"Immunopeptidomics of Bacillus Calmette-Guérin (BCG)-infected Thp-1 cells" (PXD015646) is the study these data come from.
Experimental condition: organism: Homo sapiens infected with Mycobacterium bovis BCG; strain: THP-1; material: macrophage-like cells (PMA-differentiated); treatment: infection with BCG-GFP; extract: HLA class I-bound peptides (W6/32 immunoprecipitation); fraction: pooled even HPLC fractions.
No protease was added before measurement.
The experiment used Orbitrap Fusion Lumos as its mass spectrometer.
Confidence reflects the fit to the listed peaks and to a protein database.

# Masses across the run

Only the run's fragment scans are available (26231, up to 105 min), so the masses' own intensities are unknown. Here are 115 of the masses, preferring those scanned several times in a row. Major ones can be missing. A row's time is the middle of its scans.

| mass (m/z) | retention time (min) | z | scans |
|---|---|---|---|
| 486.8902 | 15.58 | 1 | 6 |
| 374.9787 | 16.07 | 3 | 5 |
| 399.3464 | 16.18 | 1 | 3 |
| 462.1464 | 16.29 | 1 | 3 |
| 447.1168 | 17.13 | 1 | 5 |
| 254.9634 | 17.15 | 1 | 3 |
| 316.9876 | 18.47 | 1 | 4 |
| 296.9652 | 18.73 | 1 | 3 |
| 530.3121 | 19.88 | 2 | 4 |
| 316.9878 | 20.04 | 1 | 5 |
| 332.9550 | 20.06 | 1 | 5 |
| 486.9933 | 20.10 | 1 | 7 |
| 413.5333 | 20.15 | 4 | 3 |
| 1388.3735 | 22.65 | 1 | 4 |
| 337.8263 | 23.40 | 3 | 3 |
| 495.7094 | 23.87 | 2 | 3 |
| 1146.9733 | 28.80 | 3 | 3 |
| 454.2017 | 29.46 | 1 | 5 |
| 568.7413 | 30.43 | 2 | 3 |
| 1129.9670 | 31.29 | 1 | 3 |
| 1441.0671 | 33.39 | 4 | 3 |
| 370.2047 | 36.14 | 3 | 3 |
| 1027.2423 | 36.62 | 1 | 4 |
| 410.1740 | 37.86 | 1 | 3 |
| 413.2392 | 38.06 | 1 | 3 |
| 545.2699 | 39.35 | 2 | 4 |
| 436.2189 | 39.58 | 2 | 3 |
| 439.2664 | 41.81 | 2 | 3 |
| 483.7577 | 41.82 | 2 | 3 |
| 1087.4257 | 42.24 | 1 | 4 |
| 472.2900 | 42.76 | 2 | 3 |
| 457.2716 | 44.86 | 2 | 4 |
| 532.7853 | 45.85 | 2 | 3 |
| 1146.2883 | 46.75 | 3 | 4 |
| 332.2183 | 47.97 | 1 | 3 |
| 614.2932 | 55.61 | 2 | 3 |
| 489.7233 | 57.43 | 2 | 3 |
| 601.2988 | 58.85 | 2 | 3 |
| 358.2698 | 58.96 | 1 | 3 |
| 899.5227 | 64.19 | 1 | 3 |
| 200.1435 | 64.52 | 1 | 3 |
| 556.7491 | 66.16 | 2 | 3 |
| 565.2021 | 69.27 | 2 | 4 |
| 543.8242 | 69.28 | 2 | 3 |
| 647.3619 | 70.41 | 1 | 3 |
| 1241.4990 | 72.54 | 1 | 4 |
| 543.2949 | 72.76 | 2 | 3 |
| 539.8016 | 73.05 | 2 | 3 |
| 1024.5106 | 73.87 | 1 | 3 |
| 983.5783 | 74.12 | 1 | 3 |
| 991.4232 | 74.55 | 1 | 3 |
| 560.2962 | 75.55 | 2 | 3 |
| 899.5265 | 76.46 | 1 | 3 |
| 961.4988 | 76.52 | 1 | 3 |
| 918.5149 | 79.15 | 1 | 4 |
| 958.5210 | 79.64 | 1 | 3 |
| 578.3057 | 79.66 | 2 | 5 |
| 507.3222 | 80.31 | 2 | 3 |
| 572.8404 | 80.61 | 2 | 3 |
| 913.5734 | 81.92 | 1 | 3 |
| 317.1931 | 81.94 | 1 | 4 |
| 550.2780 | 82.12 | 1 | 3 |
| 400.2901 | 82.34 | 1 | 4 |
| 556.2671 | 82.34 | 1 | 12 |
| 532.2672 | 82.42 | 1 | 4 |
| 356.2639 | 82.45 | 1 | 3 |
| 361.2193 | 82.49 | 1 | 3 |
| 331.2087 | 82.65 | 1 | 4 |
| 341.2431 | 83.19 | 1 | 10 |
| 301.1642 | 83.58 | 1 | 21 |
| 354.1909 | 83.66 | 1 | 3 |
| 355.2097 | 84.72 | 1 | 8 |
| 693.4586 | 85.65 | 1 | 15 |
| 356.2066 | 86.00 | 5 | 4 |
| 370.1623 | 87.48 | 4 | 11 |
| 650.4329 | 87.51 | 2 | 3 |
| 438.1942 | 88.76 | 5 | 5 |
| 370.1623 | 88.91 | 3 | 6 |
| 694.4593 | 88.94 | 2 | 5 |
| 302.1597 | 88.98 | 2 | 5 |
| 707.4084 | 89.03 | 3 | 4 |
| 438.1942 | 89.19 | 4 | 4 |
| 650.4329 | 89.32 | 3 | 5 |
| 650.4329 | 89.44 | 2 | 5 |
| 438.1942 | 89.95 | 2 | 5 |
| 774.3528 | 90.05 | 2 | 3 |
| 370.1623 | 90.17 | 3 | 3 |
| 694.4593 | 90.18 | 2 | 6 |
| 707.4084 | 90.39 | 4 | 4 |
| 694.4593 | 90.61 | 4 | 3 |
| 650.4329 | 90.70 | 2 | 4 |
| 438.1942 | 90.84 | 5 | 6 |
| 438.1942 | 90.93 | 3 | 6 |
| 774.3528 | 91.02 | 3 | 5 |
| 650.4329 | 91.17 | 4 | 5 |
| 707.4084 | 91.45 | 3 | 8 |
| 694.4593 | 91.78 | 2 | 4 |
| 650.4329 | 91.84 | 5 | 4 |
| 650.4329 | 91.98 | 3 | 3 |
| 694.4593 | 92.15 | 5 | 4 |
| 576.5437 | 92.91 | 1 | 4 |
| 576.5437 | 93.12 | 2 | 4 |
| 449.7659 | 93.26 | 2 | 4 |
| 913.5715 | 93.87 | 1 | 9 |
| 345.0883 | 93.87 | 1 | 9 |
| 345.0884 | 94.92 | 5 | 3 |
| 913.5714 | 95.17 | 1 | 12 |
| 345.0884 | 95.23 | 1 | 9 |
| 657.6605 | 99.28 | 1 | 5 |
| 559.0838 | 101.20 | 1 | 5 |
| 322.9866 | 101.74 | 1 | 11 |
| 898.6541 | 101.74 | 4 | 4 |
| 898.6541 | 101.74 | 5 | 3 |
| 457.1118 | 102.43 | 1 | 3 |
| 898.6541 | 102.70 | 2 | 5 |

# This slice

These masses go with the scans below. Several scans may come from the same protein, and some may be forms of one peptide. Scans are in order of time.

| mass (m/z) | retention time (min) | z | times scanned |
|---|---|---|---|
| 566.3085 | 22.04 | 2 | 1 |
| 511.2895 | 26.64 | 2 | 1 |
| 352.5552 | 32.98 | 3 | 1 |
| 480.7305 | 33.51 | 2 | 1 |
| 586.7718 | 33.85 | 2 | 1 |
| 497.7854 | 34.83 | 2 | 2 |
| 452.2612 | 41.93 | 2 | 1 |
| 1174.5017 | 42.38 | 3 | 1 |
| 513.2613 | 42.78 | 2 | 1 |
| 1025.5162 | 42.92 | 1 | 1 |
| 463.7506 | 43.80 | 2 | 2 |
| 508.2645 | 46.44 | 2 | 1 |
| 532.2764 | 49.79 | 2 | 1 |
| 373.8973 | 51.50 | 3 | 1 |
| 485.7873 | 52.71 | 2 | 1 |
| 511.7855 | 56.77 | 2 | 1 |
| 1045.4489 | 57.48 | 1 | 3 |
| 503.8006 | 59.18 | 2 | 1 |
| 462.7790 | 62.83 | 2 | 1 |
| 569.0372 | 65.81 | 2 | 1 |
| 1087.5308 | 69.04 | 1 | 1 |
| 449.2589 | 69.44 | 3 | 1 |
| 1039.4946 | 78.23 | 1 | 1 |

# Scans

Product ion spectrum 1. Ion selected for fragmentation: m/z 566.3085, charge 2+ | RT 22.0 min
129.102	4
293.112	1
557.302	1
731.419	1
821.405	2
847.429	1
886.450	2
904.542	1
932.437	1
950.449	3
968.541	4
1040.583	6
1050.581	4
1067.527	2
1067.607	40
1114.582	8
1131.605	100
Fragment ions:
* 731.419 = y6
* 557.302 = precursor-H2O++
* 1131.605 = precursor
First choice: M[Oxidation]PRPRPKAY (confidence 60%)

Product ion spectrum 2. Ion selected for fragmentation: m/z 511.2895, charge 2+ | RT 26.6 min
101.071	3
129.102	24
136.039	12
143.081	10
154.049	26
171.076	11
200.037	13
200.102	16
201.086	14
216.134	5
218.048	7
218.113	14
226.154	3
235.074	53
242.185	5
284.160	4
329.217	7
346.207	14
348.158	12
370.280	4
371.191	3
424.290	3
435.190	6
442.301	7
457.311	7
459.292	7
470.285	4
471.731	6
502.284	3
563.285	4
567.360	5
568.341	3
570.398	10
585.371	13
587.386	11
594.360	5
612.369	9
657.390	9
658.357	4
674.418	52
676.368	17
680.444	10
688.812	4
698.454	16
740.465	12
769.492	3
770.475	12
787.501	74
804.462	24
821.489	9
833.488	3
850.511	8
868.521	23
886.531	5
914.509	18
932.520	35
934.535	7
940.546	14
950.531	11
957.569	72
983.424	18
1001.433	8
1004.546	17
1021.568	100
Fragment ions:
* 218.113 = y2 +QA
* 346.207 = y3 +K
* 459.292 = y4 +L
* 587.386 = y5 +K
* 674.418 = y6 +S
* 787.501 = y7 +I
* 934.535 = y8 +M[Oxidation]
* 235.074 = b2 +SM[Oxidation]
* 348.158 = b3 +I
* 435.190 = b4 +S
* 563.285 = b5 +K
* 676.368 = b6 +L
* 804.462 = b7 +K
* 932.520 = b8 +Q
* 200.102 = y2-H2O
* 201.086 = y2-NH3
* 657.390 = y6-NH3
* 769.492 = y7-H2O
* 770.475 = y7-NH3
* 171.076 = b2-CH4SO
* 284.160 = b3-CH4SO
* 371.191 = b4-CH4SO
* 612.369 = b6-CH4SO
* 658.357 = b6-H2O
* 740.465 = b7-CH4SO
* 868.521 = b8-CH4SO
* 914.509 = b8-H2O
* 502.284 = precursor-H2O++
* 1021.568 = precursor
* 216.134 = internal-SK
* 242.185 = internal-KL
* 329.217 = internal-ISK
* 370.280 = internal-KLK
* 442.301 = internal-ISKL
* 457.311 = internal-SKLK
* 101.071 = imm Q
First choice: SM[Oxidation]ISKLKQA (confidence 99%)

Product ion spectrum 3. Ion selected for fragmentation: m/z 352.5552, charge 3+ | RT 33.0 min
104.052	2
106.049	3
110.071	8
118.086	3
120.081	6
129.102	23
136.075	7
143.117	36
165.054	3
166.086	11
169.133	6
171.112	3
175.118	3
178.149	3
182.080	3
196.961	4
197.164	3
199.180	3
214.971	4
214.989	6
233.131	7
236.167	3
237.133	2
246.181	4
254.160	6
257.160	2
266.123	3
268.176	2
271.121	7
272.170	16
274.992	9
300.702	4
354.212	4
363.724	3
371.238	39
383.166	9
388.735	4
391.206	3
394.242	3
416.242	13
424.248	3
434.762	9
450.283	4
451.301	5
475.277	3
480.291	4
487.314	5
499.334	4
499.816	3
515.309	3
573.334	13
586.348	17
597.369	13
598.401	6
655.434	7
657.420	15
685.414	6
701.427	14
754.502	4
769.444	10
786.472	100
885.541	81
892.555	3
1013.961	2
Fragment ions:
* 118.086 = y1 +V
* 371.238 = y3 +PR
* 598.401 = y5 +KV
* 754.502 = y6 +R
* 885.541 = y7 +M
* 499.816 = y8++ +L
* 171.112 = b2 +GL
* 586.348 = b5 +MRK
* 685.414 = b6 +V
* 257.160 = y2-NH3
* 354.212 = y3-NH3
* 434.762 = y7-NH3++
* 143.117 = a2
* 657.420 = a6
* 416.242 = internal-MRK
* 515.309 = internal-MRKV
* 104.052 = imm M
First choice: GLMRKVPRV (confidence 99%)

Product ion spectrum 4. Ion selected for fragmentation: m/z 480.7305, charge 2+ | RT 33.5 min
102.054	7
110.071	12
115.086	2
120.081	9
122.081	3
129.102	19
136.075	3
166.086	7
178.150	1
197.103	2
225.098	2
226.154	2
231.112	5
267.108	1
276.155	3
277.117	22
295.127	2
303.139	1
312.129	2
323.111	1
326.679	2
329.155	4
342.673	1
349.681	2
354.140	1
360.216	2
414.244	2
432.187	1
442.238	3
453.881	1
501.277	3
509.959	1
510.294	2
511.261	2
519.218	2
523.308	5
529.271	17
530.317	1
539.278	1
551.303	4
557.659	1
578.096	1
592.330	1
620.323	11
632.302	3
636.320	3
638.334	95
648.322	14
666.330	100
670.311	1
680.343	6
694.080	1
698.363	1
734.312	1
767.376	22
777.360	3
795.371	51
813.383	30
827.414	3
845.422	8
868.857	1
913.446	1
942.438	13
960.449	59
Fragment ions:
* 166.086 = y1 +F
* 295.127 = y2 +E
* 432.187 = y3 +H
* 519.218 = y4 +S
* 632.302 = y5 +I
* 845.422 = y7 +GR
* 329.155 = b3 +DGR
* 442.238 = b4 +I
* 529.271 = b5 +S
* 666.330 = b6 +H
* 795.371 = b7 +E
* 277.117 = y2-H2O
* 827.414 = y7-H2O
* 312.129 = b3-NH3
* 511.261 = b5-H2O
* 648.322 = b6-H2O
* 777.360 = b7-H2O
* 414.244 = a4
* 501.277 = a5
* 638.334 = a6
* 767.376 = a7
* 960.449 = precursor
* 197.103 = internal-SH-CO
* 225.098 = internal-SH
* 267.108 = internal-HE
* 354.140 = internal-SHE
* 102.054 = imm E
* 110.071 = imm H
* 120.081 = imm F
First choice: DGRISHEF (confidence 99%)

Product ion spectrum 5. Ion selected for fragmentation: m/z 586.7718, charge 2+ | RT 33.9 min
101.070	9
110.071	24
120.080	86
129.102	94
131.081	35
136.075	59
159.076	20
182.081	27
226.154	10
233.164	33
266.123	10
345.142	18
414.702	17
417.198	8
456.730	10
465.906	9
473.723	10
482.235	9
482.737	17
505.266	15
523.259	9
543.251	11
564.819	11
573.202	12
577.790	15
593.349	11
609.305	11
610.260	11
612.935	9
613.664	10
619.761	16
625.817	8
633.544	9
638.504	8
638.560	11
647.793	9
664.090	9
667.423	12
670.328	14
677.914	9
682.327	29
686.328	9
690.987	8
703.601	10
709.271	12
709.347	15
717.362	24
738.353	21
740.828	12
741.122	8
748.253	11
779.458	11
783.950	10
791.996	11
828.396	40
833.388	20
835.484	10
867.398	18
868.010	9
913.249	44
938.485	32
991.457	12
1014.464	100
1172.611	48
Fragment ions:
* 182.081 = y1 +Y
* 345.142 = y2 +Y
* 610.260 = y4 +HQ
* 738.353 = y5 +K
* 867.398 = y6 +E
* 1014.464 = y7 +F
* 543.251 = y8++ +A
* 159.076 = b2 +SA
* 828.396 = b7
* 414.702 = b7++
* 991.457 = b8 +Y
* 682.327 = b6-H2O
* 131.081 = a2
* 266.123 = internal-HQ
* 523.259 = internal-EKHQ
* 101.070 = imm Q
* 110.071 = imm H
* 120.080 = imm F
* 136.075 = imm Y
First choice: SAFEKHQYY (confidence 99%)

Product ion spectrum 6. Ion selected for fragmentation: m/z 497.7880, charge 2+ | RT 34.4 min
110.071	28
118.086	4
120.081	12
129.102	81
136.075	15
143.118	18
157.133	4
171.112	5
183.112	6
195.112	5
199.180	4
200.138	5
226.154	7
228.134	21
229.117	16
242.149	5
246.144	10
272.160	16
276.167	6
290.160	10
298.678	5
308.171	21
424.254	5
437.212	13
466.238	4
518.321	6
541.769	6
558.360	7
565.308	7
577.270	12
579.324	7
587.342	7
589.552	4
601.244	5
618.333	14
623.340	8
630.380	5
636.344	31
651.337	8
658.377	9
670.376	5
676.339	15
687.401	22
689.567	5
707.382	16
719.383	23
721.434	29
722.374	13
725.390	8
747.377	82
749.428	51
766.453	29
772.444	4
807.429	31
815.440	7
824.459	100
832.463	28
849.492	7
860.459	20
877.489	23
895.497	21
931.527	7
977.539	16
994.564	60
Fragment ions:
* 118.086 = y1 +V
* 246.144 = y2 +Q
* 558.360 = y5 +KAL
* 687.401 = y6 +E
* 824.459 = y7 +H
* 171.112 = b2 +GL
* 308.171 = b3 +H
* 437.212 = b4 +E
* 565.308 = b5 +K
* 636.344 = b6 +A
* 749.428 = b7 +L
* 877.489 = b8 +Q
* 228.134 = y2-H2O
* 229.117 = y2-NH3
* 670.376 = y6-NH3
* 807.429 = y7-NH3
* 290.160 = b3-H2O
* 618.333 = b6-H2O
* 860.459 = b8-NH3
* 143.118 = a2
* 721.434 = a7
* 849.492 = a8
* 994.564 = precursor
* 200.138 = internal-KA
* 242.149 = internal-LQ
* 466.238 = internal-HEKA
* 110.071 = imm H
First choice: GLHEKALQV (confidence 99%)

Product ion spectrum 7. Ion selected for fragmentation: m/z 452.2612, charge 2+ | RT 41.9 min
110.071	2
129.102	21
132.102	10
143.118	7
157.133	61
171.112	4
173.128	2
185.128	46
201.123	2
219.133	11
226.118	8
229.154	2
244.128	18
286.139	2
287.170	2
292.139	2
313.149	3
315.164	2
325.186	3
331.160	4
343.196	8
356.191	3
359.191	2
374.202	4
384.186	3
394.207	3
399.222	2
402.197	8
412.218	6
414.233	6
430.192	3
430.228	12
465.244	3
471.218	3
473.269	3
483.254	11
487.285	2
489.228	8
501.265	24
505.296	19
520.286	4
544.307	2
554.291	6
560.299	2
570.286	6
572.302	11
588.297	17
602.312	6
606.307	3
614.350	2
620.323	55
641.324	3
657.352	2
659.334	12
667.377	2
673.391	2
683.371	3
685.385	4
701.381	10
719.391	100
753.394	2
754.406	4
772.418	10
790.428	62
Fragment ions:
* 132.102 = y1 +L
* 219.133 = y2 +S
* 505.296 = y5 +KSA
* 620.323 = y6 +D
* 719.391 = y7 +V
* 790.428 = y8 +A
* 185.128 = b2 +LA
* 399.222 = b4 +VD
* 614.350 = b6 +KS
* 685.385 = b7 +A
* 343.196 = b7++
* 772.418 = b8 +S
* 201.123 = y2-H2O
* 359.191 = y4-H2O
* 487.285 = y5-H2O
* 602.312 = y6-H2O
* 701.381 = y7-H2O
* 667.377 = b7-H2O
* 754.406 = b8-H2O
* 157.133 = a2
* 143.118 = internal-AV-CO
* 171.112 = internal-AV
* 244.128 = internal-DK
* 286.139 = internal-AVD
* 287.170 = internal-KSA
* 313.149 = internal-DKS-H2O
* 331.160 = internal-DKS
* 374.202 = internal-KSAS
* 402.197 = internal-DKSA
* 414.233 = internal-AVDK
* 430.228 = internal-VDKS
First choice: LAVDKSASL (confidence 99%)

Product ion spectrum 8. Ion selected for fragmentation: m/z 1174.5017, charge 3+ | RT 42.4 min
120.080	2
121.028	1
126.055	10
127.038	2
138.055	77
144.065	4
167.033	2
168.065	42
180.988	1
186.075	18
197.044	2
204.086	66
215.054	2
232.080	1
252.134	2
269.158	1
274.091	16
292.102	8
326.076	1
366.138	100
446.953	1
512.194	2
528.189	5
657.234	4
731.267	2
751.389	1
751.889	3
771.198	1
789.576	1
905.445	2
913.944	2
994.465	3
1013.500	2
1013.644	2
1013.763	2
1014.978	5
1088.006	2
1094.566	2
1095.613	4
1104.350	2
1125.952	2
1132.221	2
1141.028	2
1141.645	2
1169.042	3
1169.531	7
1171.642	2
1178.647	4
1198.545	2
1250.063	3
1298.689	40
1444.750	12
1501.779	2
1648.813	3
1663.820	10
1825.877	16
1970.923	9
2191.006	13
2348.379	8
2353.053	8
Fragment ions: no assignments
First choice: none found

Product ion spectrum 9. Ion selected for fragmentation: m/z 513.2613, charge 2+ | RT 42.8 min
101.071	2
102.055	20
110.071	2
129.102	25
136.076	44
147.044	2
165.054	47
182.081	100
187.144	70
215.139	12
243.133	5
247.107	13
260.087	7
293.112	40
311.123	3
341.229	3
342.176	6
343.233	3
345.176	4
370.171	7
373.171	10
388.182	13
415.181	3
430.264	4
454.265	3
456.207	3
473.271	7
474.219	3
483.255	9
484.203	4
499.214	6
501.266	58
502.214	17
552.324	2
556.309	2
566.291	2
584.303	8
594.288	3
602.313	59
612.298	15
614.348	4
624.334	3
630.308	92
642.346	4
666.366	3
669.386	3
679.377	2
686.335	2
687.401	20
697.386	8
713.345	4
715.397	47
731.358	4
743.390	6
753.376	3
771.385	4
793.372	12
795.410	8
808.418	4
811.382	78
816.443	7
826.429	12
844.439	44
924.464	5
Fragment ions:
* 182.081 = y1 +Y
* 311.123 = y2 +E
* 811.382 = y7
* 924.464 = y8 +I
* 215.139 = b2 +TI
* 343.233 = b3 +K
* 430.264 = b4 +S
* 602.313 = b6 +GD
* 715.397 = b7 +L
* 844.439 = b8 +E
* 293.112 = y2-H2O
* 793.372 = y7-H2O
* 584.303 = b6-H2O
* 697.386 = b7-H2O
* 826.429 = b8-H2O
* 187.144 = a2
* 687.401 = a7
* 816.443 = a8
* 243.133 = internal-LE
* 260.087 = internal-SGD
* 373.171 = internal-SGDL
* 388.182 = internal-KSGD
* 415.181 = internal-GDLE
* 102.055 = imm E
* 136.076 = imm Y
First choice: TIKSGDLEY (confidence 99%)

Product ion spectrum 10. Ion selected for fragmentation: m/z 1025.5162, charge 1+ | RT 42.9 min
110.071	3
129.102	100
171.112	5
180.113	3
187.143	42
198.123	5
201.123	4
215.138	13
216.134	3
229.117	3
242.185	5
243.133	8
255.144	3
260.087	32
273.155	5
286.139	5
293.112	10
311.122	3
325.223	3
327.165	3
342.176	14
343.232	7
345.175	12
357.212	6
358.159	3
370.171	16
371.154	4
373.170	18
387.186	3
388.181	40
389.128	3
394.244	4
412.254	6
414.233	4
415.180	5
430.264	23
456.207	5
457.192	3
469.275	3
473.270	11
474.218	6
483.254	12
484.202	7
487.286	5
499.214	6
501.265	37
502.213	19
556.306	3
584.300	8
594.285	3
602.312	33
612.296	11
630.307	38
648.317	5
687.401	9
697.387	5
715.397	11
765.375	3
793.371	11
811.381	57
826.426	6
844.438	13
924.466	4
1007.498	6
Same neutral mass as scan 9, at another charge and at about the same time. Recurring here: scan 9's b3, b4, b6, b7, b8, y2, y7 and y8.
Fragment ions:
* 311.122 = y2 +EY
* 811.381 = y7
* 924.466 = y8 +I
* 215.138 = b2 +TI
* 343.232 = b3 +K
* 430.264 = b4 +S
* 487.286 = b5 +G
* 602.312 = b6 +D
* 715.397 = b7 +L
* 844.438 = b8 +E
* 293.112 = y2-H2O
* 793.371 = y7-H2O
* 412.254 = b4-H2O
* 469.275 = b5-H2O
* 584.300 = b6-H2O
* 697.387 = b7-H2O
* 826.426 = b8-H2O
* 187.143 = a2
* 687.401 = a7
* 1007.498 = precursor-H2O
* 255.144 = internal-KSG-H2O
* 260.087 = internal-SGD
* 273.155 = internal-KSG
* 286.139 = internal-GDL
* 358.159 = internal-DLE
* 373.170 = internal-SGDL
* 388.181 = internal-KSGD
* 415.180 = internal-GDLE
First choice: TIKSGDLEY (confidence 99%)

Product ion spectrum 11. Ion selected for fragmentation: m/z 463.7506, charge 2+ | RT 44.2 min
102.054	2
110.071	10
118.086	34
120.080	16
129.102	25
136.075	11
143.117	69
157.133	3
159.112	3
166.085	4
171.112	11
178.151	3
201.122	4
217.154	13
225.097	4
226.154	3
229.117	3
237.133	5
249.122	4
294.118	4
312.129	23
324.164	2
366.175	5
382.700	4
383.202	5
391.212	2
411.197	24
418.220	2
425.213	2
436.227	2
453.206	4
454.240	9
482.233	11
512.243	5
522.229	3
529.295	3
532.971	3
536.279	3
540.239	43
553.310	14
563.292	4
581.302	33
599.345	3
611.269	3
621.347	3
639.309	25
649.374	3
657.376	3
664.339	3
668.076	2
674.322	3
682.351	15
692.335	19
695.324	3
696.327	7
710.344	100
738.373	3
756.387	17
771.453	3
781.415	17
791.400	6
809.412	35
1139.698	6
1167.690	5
Fragment ions:
* 118.086 = y1 +V
* 217.154 = y2 +V
* 756.387 = y7
* 171.112 = b2 +GL
* 482.233 = b5 +SSH
* 581.302 = b6 +V
* 710.344 = b7 +E
* 809.412 = b8 +V
* 738.373 = y7-H2O
* 563.292 = b6-H2O
* 692.335 = b7-H2O
* 791.400 = b8-H2O
* 143.117 = a2
* 454.240 = a5
* 553.310 = a6
* 682.351 = a7
* 781.415 = a8
* 201.122 = internal-LS
* 225.097 = internal-SH
* 229.117 = internal-VE
* 237.133 = internal-HV
* 294.118 = internal-SSH-H2O
* 312.129 = internal-SSH
* 324.164 = internal-SHV
* 366.175 = internal-HVE
* 411.197 = internal-SSHV
* 425.213 = internal-LSSH
* 453.206 = internal-SHVE
* 102.054 = imm E
* 110.071 = imm H
First choice: GLSSHVEVV (confidence 90%)

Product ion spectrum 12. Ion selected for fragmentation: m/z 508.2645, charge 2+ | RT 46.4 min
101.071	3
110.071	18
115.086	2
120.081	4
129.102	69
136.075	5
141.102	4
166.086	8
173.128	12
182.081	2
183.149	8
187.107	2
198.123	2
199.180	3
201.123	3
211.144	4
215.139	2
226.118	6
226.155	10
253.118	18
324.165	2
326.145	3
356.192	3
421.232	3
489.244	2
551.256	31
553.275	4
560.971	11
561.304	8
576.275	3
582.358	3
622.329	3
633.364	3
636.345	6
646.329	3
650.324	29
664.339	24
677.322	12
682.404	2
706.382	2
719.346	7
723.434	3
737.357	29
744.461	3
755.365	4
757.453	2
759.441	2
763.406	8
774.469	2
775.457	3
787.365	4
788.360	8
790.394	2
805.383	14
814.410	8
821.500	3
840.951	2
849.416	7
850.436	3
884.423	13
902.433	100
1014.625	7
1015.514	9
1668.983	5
Fragment ions:
* 166.086 = y1 +F
* 253.118 = y2 +S
* 489.244 = y4 +HV
* 576.275 = y5 +S
* 677.322 = y6 +T
* 805.383 = y7 +Q
* 902.433 = y8 +P
* 211.144 = b2 +LP
* 664.339 = b6
* 763.406 = b7 +V
* 850.436 = b8 +S
* 787.365 = y7-H2O
* 788.360 = y7-NH3
* 884.423 = y8-H2O
* 646.329 = b6-H2O
* 183.149 = a2
* 636.345 = a6
* 1015.514 = precursor
* 187.107 = internal-VS
* 198.123 = internal-PQ-CO
* 226.118 = internal-PQ
* 324.165 = internal-SHV
* 326.145 = internal-TSH
* 551.256 = internal-PQTSH
* 650.324 = internal-PQTSHV
* 101.071 = imm Q
* 110.071 = imm H
* 120.081 = imm F
First choice: LPQTSHVSF (confidence 99%)

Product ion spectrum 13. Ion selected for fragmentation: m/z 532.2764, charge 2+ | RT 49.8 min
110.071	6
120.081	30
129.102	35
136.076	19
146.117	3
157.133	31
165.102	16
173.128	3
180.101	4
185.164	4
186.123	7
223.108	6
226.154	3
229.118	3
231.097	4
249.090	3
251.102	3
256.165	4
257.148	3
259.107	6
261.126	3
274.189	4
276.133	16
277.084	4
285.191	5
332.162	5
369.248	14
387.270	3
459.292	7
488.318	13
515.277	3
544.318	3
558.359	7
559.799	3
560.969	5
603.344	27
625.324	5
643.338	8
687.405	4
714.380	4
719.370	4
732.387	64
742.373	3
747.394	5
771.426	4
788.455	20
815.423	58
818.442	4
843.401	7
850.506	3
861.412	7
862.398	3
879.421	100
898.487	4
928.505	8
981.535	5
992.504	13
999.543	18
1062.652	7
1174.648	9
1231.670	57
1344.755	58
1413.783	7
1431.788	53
Fragment ions:
* 274.189 = y2 +RV
* 387.270 = y3 +L
* 488.318 = y4 +T
* 603.344 = y5 +D
* 732.387 = y6 +E
* 879.421 = y7 +M[Oxidation]
* 992.504 = y8 +L
* 332.162 = b3 +ALM[Oxidation]
* 714.380 = y6-H2O
* 815.423 = y7-CH4SO
* 861.412 = y7-H2O
* 862.398 = y7-NH3
* 928.505 = y8-CH4SO
* 157.133 = a2
First choice: ALM[Oxidation]EDTLRV (confidence 99%)

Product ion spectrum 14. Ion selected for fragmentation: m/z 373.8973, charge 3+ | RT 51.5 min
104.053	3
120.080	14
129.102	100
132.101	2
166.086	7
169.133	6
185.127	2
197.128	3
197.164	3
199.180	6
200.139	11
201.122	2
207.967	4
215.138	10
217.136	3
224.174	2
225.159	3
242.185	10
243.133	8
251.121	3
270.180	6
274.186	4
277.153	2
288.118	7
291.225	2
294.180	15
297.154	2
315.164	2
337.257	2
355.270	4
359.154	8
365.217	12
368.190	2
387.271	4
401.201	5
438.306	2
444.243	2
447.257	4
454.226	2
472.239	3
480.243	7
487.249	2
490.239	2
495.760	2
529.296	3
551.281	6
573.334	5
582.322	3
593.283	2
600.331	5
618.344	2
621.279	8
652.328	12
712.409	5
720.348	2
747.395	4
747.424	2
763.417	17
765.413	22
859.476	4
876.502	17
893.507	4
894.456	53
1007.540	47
Fragment ions:
* 166.086 = y1 +F
* 294.180 = y2 +K
* 365.217 = y3 +A
* 480.243 = y4 +D
* 551.281 = y5 +A
* 652.328 = y6 +T
* 765.413 = y7 +L
* 893.507 = y8 +K
* 447.257 = y8++
* 355.270 = b3 +ILK
* 277.153 = y2-NH3
* 747.395 = y7-H2O
* 337.257 = b3-H2O
* 169.133 = b3-H2O++
* 199.180 = a2
* 288.118 = internal-TAD
* 315.164 = internal-DAK
* 359.154 = internal-TADA
* 401.201 = internal-LTAD
* 120.080 = imm F
First choice: ILKLTADAKF (confidence 99%)

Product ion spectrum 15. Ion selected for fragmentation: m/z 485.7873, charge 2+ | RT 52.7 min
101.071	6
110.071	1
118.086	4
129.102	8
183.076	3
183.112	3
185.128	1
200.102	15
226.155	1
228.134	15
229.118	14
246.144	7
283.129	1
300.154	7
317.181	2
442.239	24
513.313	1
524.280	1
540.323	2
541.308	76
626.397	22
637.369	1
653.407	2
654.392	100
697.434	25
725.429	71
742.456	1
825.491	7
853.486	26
Fragment ions:
* 118.086 = y1 +V
* 246.144 = y2 +Q
* 317.181 = y3 +A
* 442.239 = b4
* 541.308 = b5 +V
* 654.392 = b6 +I
* 725.429 = b7 +A
* 853.486 = b8 +Q
* 228.134 = y2-H2O
* 229.118 = y2-NH3
* 300.154 = y3-NH3
* 524.280 = b5-NH3
* 637.369 = b6-NH3
* 513.313 = a5
* 626.397 = a6
* 697.434 = a7
* 825.491 = a8
* 185.128 = internal-IA
* 200.102 = internal-AQ
* 101.071 = imm Q
First choice: RVADVIAQV (confidence 99%)

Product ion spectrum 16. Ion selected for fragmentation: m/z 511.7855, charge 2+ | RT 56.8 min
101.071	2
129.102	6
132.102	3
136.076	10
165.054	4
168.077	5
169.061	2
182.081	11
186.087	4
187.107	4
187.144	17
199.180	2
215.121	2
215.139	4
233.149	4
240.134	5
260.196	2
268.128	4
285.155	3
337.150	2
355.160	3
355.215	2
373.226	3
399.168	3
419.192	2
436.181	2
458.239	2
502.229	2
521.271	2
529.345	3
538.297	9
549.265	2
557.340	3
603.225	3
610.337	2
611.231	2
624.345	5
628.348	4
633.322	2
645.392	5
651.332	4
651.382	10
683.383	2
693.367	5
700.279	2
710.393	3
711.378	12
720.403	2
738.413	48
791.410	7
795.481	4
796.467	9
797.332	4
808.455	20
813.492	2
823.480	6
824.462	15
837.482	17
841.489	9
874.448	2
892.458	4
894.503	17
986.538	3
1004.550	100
Fragment ions:
* 182.081 = y1 +Y
* 538.297 = y4 +RSL
* 651.382 = y5 +L
* 738.413 = y6 +S
* 837.482 = y7 +V
* 894.503 = y8 +G
* 186.087 = b2 +QG
* 285.155 = b3 +V
* 841.489 = b8
* 521.271 = y4-NH3
* 720.403 = y6-H2O
* 168.077 = b2-H2O
* 169.061 = b2-NH3
* 268.128 = b3-NH3
* 355.160 = b4-NH3
* 624.345 = b6-NH3
* 710.393 = b7-H2O
* 711.378 = b7-NH3
* 823.480 = b8-H2O
* 824.462 = b8-NH3
* 101.071 = a1
* 813.492 = a8
* 187.107 = internal-VS
* 136.076 = imm Y
First choice: QGVSLRSLY (confidence 99%)

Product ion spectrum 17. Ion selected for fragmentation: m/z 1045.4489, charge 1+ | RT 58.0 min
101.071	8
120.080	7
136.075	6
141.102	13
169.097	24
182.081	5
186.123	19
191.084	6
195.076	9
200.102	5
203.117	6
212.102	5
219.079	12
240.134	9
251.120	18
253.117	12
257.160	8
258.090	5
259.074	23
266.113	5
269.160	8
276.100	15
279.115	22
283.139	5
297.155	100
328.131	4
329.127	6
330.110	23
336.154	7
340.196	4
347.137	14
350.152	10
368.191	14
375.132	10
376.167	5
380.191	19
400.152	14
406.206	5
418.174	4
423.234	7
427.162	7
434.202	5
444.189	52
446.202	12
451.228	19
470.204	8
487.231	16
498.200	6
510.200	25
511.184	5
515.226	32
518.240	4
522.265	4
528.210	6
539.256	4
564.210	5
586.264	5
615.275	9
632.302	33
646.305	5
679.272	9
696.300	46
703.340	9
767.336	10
Fragment ions:
* 182.081 = y1 +Y
* 253.117 = y2 +A
* 400.152 = y3 +M[Oxidation]
* 528.210 = y4 +Q
* 696.300 = y6 +PA
* 767.336 = y7 +A
* 279.115 = b2 +FM
* 350.152 = b3 +A
* 518.240 = b5 +PA
* 646.305 = b6 +Q
* 336.154 = y3-CH4SO
* 510.200 = y4-H2O
* 511.184 = y4-NH3
* 632.302 = y6-CH4SO
* 679.272 = y6-NH3
* 703.340 = y7-CH4SO
* 251.120 = a2
* 240.134 = internal-APA
* 297.155 = internal-PAQ
* 347.137 = internal-AQM[Oxidation]
* 368.191 = internal-APAQ
* 418.174 = internal-AQM[Oxidation]A
* 444.189 = internal-PAQM[Oxidation]
* 515.226 = internal-PAQM[Oxidation]A
* 101.071 = imm Q
* 120.080 = imm F
* 136.075 = imm Y
First choice: FMAPAQM[Oxidation]AY (confidence 99%)

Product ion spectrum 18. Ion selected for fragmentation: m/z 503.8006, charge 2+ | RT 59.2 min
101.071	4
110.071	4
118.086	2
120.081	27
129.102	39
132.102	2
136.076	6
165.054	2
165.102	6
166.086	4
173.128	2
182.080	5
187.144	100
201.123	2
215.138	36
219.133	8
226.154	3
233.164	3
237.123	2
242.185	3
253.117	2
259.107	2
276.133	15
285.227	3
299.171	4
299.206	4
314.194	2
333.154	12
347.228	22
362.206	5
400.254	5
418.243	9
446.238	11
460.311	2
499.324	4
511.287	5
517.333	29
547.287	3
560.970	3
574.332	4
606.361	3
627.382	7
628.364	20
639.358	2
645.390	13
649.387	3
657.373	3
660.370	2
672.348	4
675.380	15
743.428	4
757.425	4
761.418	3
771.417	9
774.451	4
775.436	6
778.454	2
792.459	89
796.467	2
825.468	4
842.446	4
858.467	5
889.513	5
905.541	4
Fragment ions:
* 118.086 = y1 +V
* 219.133 = y2 +T
* 347.228 = y3 +K
* 460.311 = y4 +I
* 517.333 = y5 +G
* 645.390 = y6 +Q
* 792.459 = y7 +F
* 905.541 = y8 +L
* 215.138 = b2 +TL
* 362.206 = b3 +F
* 547.287 = b5 +QG
* 660.370 = b6 +I
* 889.513 = b8 +KT
* 201.123 = y2-H2O
* 499.324 = y5-H2O
* 627.382 = y6-H2O
* 628.364 = y6-NH3
* 314.194 = y6-H2O++
* 774.451 = y7-H2O
* 775.436 = y7-NH3
* 187.144 = a2
* 242.185 = internal-IK
* 276.133 = internal-FQ
* 299.171 = internal-QGI
* 299.206 = internal-GIK
* 333.154 = internal-FQG
* 400.254 = internal-GIKT
* 446.238 = internal-LFQG
* 101.071 = imm Q
* 120.081 = imm F
First choice: TLFQGIKTV (confidence 99%)

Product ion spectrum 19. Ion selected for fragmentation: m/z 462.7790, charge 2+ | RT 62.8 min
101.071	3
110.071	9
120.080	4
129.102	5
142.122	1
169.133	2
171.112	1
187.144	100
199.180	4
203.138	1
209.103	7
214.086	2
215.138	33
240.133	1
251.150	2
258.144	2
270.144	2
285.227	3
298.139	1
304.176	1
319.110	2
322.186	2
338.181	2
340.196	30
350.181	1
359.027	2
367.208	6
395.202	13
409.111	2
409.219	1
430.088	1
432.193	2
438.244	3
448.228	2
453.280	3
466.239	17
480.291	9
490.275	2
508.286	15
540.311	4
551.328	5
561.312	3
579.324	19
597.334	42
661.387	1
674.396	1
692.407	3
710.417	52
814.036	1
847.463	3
Fragment ions:
* 203.138 = y2 +AL
* 340.196 = y3 +H
* 453.280 = y4 +I
* 540.311 = y5 +S
* 597.334 = y6 +G
* 710.417 = y7 +I
* 215.138 = b2 +TL
* 322.186 = y3-H2O
* 579.324 = y6-H2O
* 692.407 = y7-H2O
* 187.144 = a2
* 171.112 = internal-IG
* 209.103 = internal-HA
* 240.133 = internal-IGS-H2O
* 251.150 = internal-IH
* 258.144 = internal-IGS
* 338.181 = internal-SIH
* 395.202 = internal-GSIH
* 409.219 = internal-SIHA
* 110.071 = imm H
First choice: TLIGSIHAL (confidence 99%)

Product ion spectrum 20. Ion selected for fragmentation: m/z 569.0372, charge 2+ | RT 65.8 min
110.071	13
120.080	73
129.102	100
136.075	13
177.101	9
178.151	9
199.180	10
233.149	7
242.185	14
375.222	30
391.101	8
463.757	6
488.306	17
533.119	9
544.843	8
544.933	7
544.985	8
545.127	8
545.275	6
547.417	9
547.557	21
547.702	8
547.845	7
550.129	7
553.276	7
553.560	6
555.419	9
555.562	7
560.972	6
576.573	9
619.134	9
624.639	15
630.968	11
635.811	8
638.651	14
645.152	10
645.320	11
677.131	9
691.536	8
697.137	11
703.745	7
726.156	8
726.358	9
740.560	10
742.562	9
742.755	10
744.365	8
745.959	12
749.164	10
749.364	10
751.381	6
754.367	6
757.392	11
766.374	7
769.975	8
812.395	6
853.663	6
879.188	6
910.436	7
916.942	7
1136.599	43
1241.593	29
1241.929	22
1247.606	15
Fragment ions: no assignments
First choice: no peptide assigned

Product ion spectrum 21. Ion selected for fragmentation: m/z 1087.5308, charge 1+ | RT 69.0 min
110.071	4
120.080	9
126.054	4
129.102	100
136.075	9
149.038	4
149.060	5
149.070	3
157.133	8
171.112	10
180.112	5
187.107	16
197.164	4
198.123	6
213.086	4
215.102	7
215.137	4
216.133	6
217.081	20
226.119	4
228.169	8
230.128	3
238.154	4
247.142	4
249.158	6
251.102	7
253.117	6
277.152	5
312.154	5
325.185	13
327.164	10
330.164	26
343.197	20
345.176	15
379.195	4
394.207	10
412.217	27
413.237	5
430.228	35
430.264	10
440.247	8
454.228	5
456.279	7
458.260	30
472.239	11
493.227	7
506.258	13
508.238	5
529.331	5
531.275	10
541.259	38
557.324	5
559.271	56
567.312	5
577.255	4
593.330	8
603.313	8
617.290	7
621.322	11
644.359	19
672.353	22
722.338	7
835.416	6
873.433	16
Fragment ions:
* 253.117 = y2 +SF
* 873.433 = y7
* 215.102 = b2 +DV
* 343.197 = b3 +K
* 430.228 = b4 +S
* 559.271 = b5 +E
* 672.353 = b6 +I
* 835.416 = b7 +Y
* 412.217 = b4-H2O
* 541.259 = b5-H2O
* 187.107 = a2
* 531.275 = a5
* 644.359 = a6
* 312.154 = internal-SEI-H2O
* 327.164 = internal-KSE-H2O
* 330.164 = internal-SEI
* 345.176 = internal-KSE
* 458.260 = internal-KSEI
* 493.227 = internal-SEIY
* 120.080 = imm F
* 136.075 = imm Y
First choice: DVKSEIYSF (confidence 99%)

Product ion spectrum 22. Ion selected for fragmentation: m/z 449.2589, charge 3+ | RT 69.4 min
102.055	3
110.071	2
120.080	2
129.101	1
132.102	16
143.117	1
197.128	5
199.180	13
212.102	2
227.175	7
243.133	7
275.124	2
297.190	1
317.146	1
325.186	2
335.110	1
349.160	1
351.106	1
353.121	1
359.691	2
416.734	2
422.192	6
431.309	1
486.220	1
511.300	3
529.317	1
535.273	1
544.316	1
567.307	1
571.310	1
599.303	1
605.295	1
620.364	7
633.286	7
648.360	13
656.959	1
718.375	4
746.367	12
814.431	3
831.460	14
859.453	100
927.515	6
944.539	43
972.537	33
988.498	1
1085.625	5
Fragment ions:
* 132.102 = y1 +L
* 227.175 = b2 +LL
* 511.300 = b4 +FH
* 648.360 = b5 +H
* 859.453 = b7 +PN
* 972.537 = b8 +I
* 1085.625 = b9 +L
* 243.133 = y2-H2O
* 199.180 = a2
* 620.364 = a5
* 831.460 = a7
* 944.539 = a8
* 212.102 = internal-PN
* 275.124 = internal-HH
* 325.186 = internal-PNI
* 349.160 = internal-HPN
* 422.192 = internal-FHH
* 486.220 = internal-HHPN
* 535.273 = internal-LFHH
* 102.055 = imm E
* 110.071 = imm H
* 120.080 = imm F
First choice: LLFHHPNILEL (confidence 95%)

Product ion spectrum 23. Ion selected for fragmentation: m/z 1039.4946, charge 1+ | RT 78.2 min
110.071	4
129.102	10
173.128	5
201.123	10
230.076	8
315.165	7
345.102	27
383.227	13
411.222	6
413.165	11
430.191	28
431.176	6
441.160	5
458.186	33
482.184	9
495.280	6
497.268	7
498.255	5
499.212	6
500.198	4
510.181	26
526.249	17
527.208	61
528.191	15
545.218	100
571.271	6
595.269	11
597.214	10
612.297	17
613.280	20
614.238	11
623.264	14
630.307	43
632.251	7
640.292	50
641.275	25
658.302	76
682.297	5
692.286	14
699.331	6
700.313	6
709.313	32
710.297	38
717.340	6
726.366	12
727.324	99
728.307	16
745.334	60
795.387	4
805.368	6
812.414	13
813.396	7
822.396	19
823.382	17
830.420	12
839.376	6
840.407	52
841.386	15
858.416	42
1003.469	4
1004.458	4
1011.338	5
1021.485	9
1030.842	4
Fragment ions:
* 495.280 = y4
* 839.376 = y7 +NDD
* 201.123 = b2 +SL
* 315.165 = b3 +N
* 430.191 = b4 +D
* 545.218 = b5 +D
* 658.302 = b6 +I
* 745.334 = b7 +S
* 858.416 = b8 +L
* 413.165 = b4-NH3
* 527.208 = b5-H2O
* 528.191 = b5-NH3
* 640.292 = b6-H2O
* 641.275 = b6-NH3
* 727.324 = b7-H2O
* 728.307 = b7-NH3
* 840.407 = b8-H2O
* 841.386 = b8-NH3
* 173.128 = a2
* 630.307 = a6
* 717.340 = a7
* 830.420 = a8
* 1021.485 = precursor-H2O
* 230.076 = internal-ND
* 345.102 = internal-NDD
* 431.176 = internal-DDIS
* 458.186 = internal-LNDD
First choice: SLNDDISLY (confidence 99%)

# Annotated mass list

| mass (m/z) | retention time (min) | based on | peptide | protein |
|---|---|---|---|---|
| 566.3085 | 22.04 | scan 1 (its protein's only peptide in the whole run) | M[Oxidation]PRPRPKAY (uncertain) | CLDN23, if the peptide is right (rests on one peptide) |
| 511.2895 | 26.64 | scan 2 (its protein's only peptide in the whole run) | SM[Oxidation]ISKLKQA | CUL1 (rests on one peptide) |
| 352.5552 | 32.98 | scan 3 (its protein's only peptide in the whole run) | GLMRKVPRV | TRIM28 (rests on one peptide) |
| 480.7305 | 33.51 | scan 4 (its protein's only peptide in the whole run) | DGRISHEF | CPNE8 (rests on one peptide) |
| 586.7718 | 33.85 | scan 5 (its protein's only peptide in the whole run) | SAFEKHQYY | GTF2F2 (rests on one peptide) |
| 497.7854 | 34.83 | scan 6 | GLHEKALQV | VPS39 |
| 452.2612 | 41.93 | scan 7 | LAVDKSASL | SPEN |
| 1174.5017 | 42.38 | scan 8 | not assigned | - |
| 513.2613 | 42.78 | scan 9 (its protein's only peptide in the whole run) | TIKSGDLEY | C1GALT1C1 (rests on one peptide) |
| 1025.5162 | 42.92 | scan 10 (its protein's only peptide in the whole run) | TIKSGDLEY | C1GALT1C1 (rests on one peptide) |
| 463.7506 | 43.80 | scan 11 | GLSSHVEVV | SPEN |
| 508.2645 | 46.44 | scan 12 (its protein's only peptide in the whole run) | LPQTSHVSF | DONSON (rests on one peptide) |
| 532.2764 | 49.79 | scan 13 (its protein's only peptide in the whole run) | ALM[Oxidation]EDTLRV | HYAL3 (rests on one peptide) |
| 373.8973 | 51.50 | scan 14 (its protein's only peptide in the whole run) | ILKLTADAKF | COMMD4 (rests on one peptide) |
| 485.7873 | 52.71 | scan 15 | RVADVIAQV | TRPM2 |
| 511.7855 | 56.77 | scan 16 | QGVSLRSLY | TRPM2 |
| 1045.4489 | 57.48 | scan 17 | FMAPAQM[Oxidation]AY | SMAP2 |
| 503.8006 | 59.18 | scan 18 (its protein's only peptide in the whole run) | TLFQGIKTV | USP33 (rests on one peptide) |
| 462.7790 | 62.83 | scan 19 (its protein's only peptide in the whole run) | TLIGSIHAL | KCNN2 (rests on one peptide) |
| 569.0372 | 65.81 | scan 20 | not assigned | - |
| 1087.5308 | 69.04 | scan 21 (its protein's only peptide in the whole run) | DVKSEIYSF | MLKL (rests on one peptide) |
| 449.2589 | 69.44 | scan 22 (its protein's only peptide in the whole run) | LLFHHPNILEL | IRAK3 (rests on one peptide) |
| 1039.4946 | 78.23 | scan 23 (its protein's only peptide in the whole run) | SLNDDISLY | ATP6V0C (rests on one peptide) |

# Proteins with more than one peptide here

- Scans 7 and 11: 2 peptides of Msx2-interacting protein (SPEN, Q96T58, Homo sapiens). These scans cover residues 944-952 and 2085-2093 of its 3664 residues.
- Scans 15 and 16: 2 peptides of Transient receptor potential cation channel subfamily M member 2 (TRPM2, O94759, Homo sapiens). These scans cover residues 358-366 and 600-608 of its 1503 residues.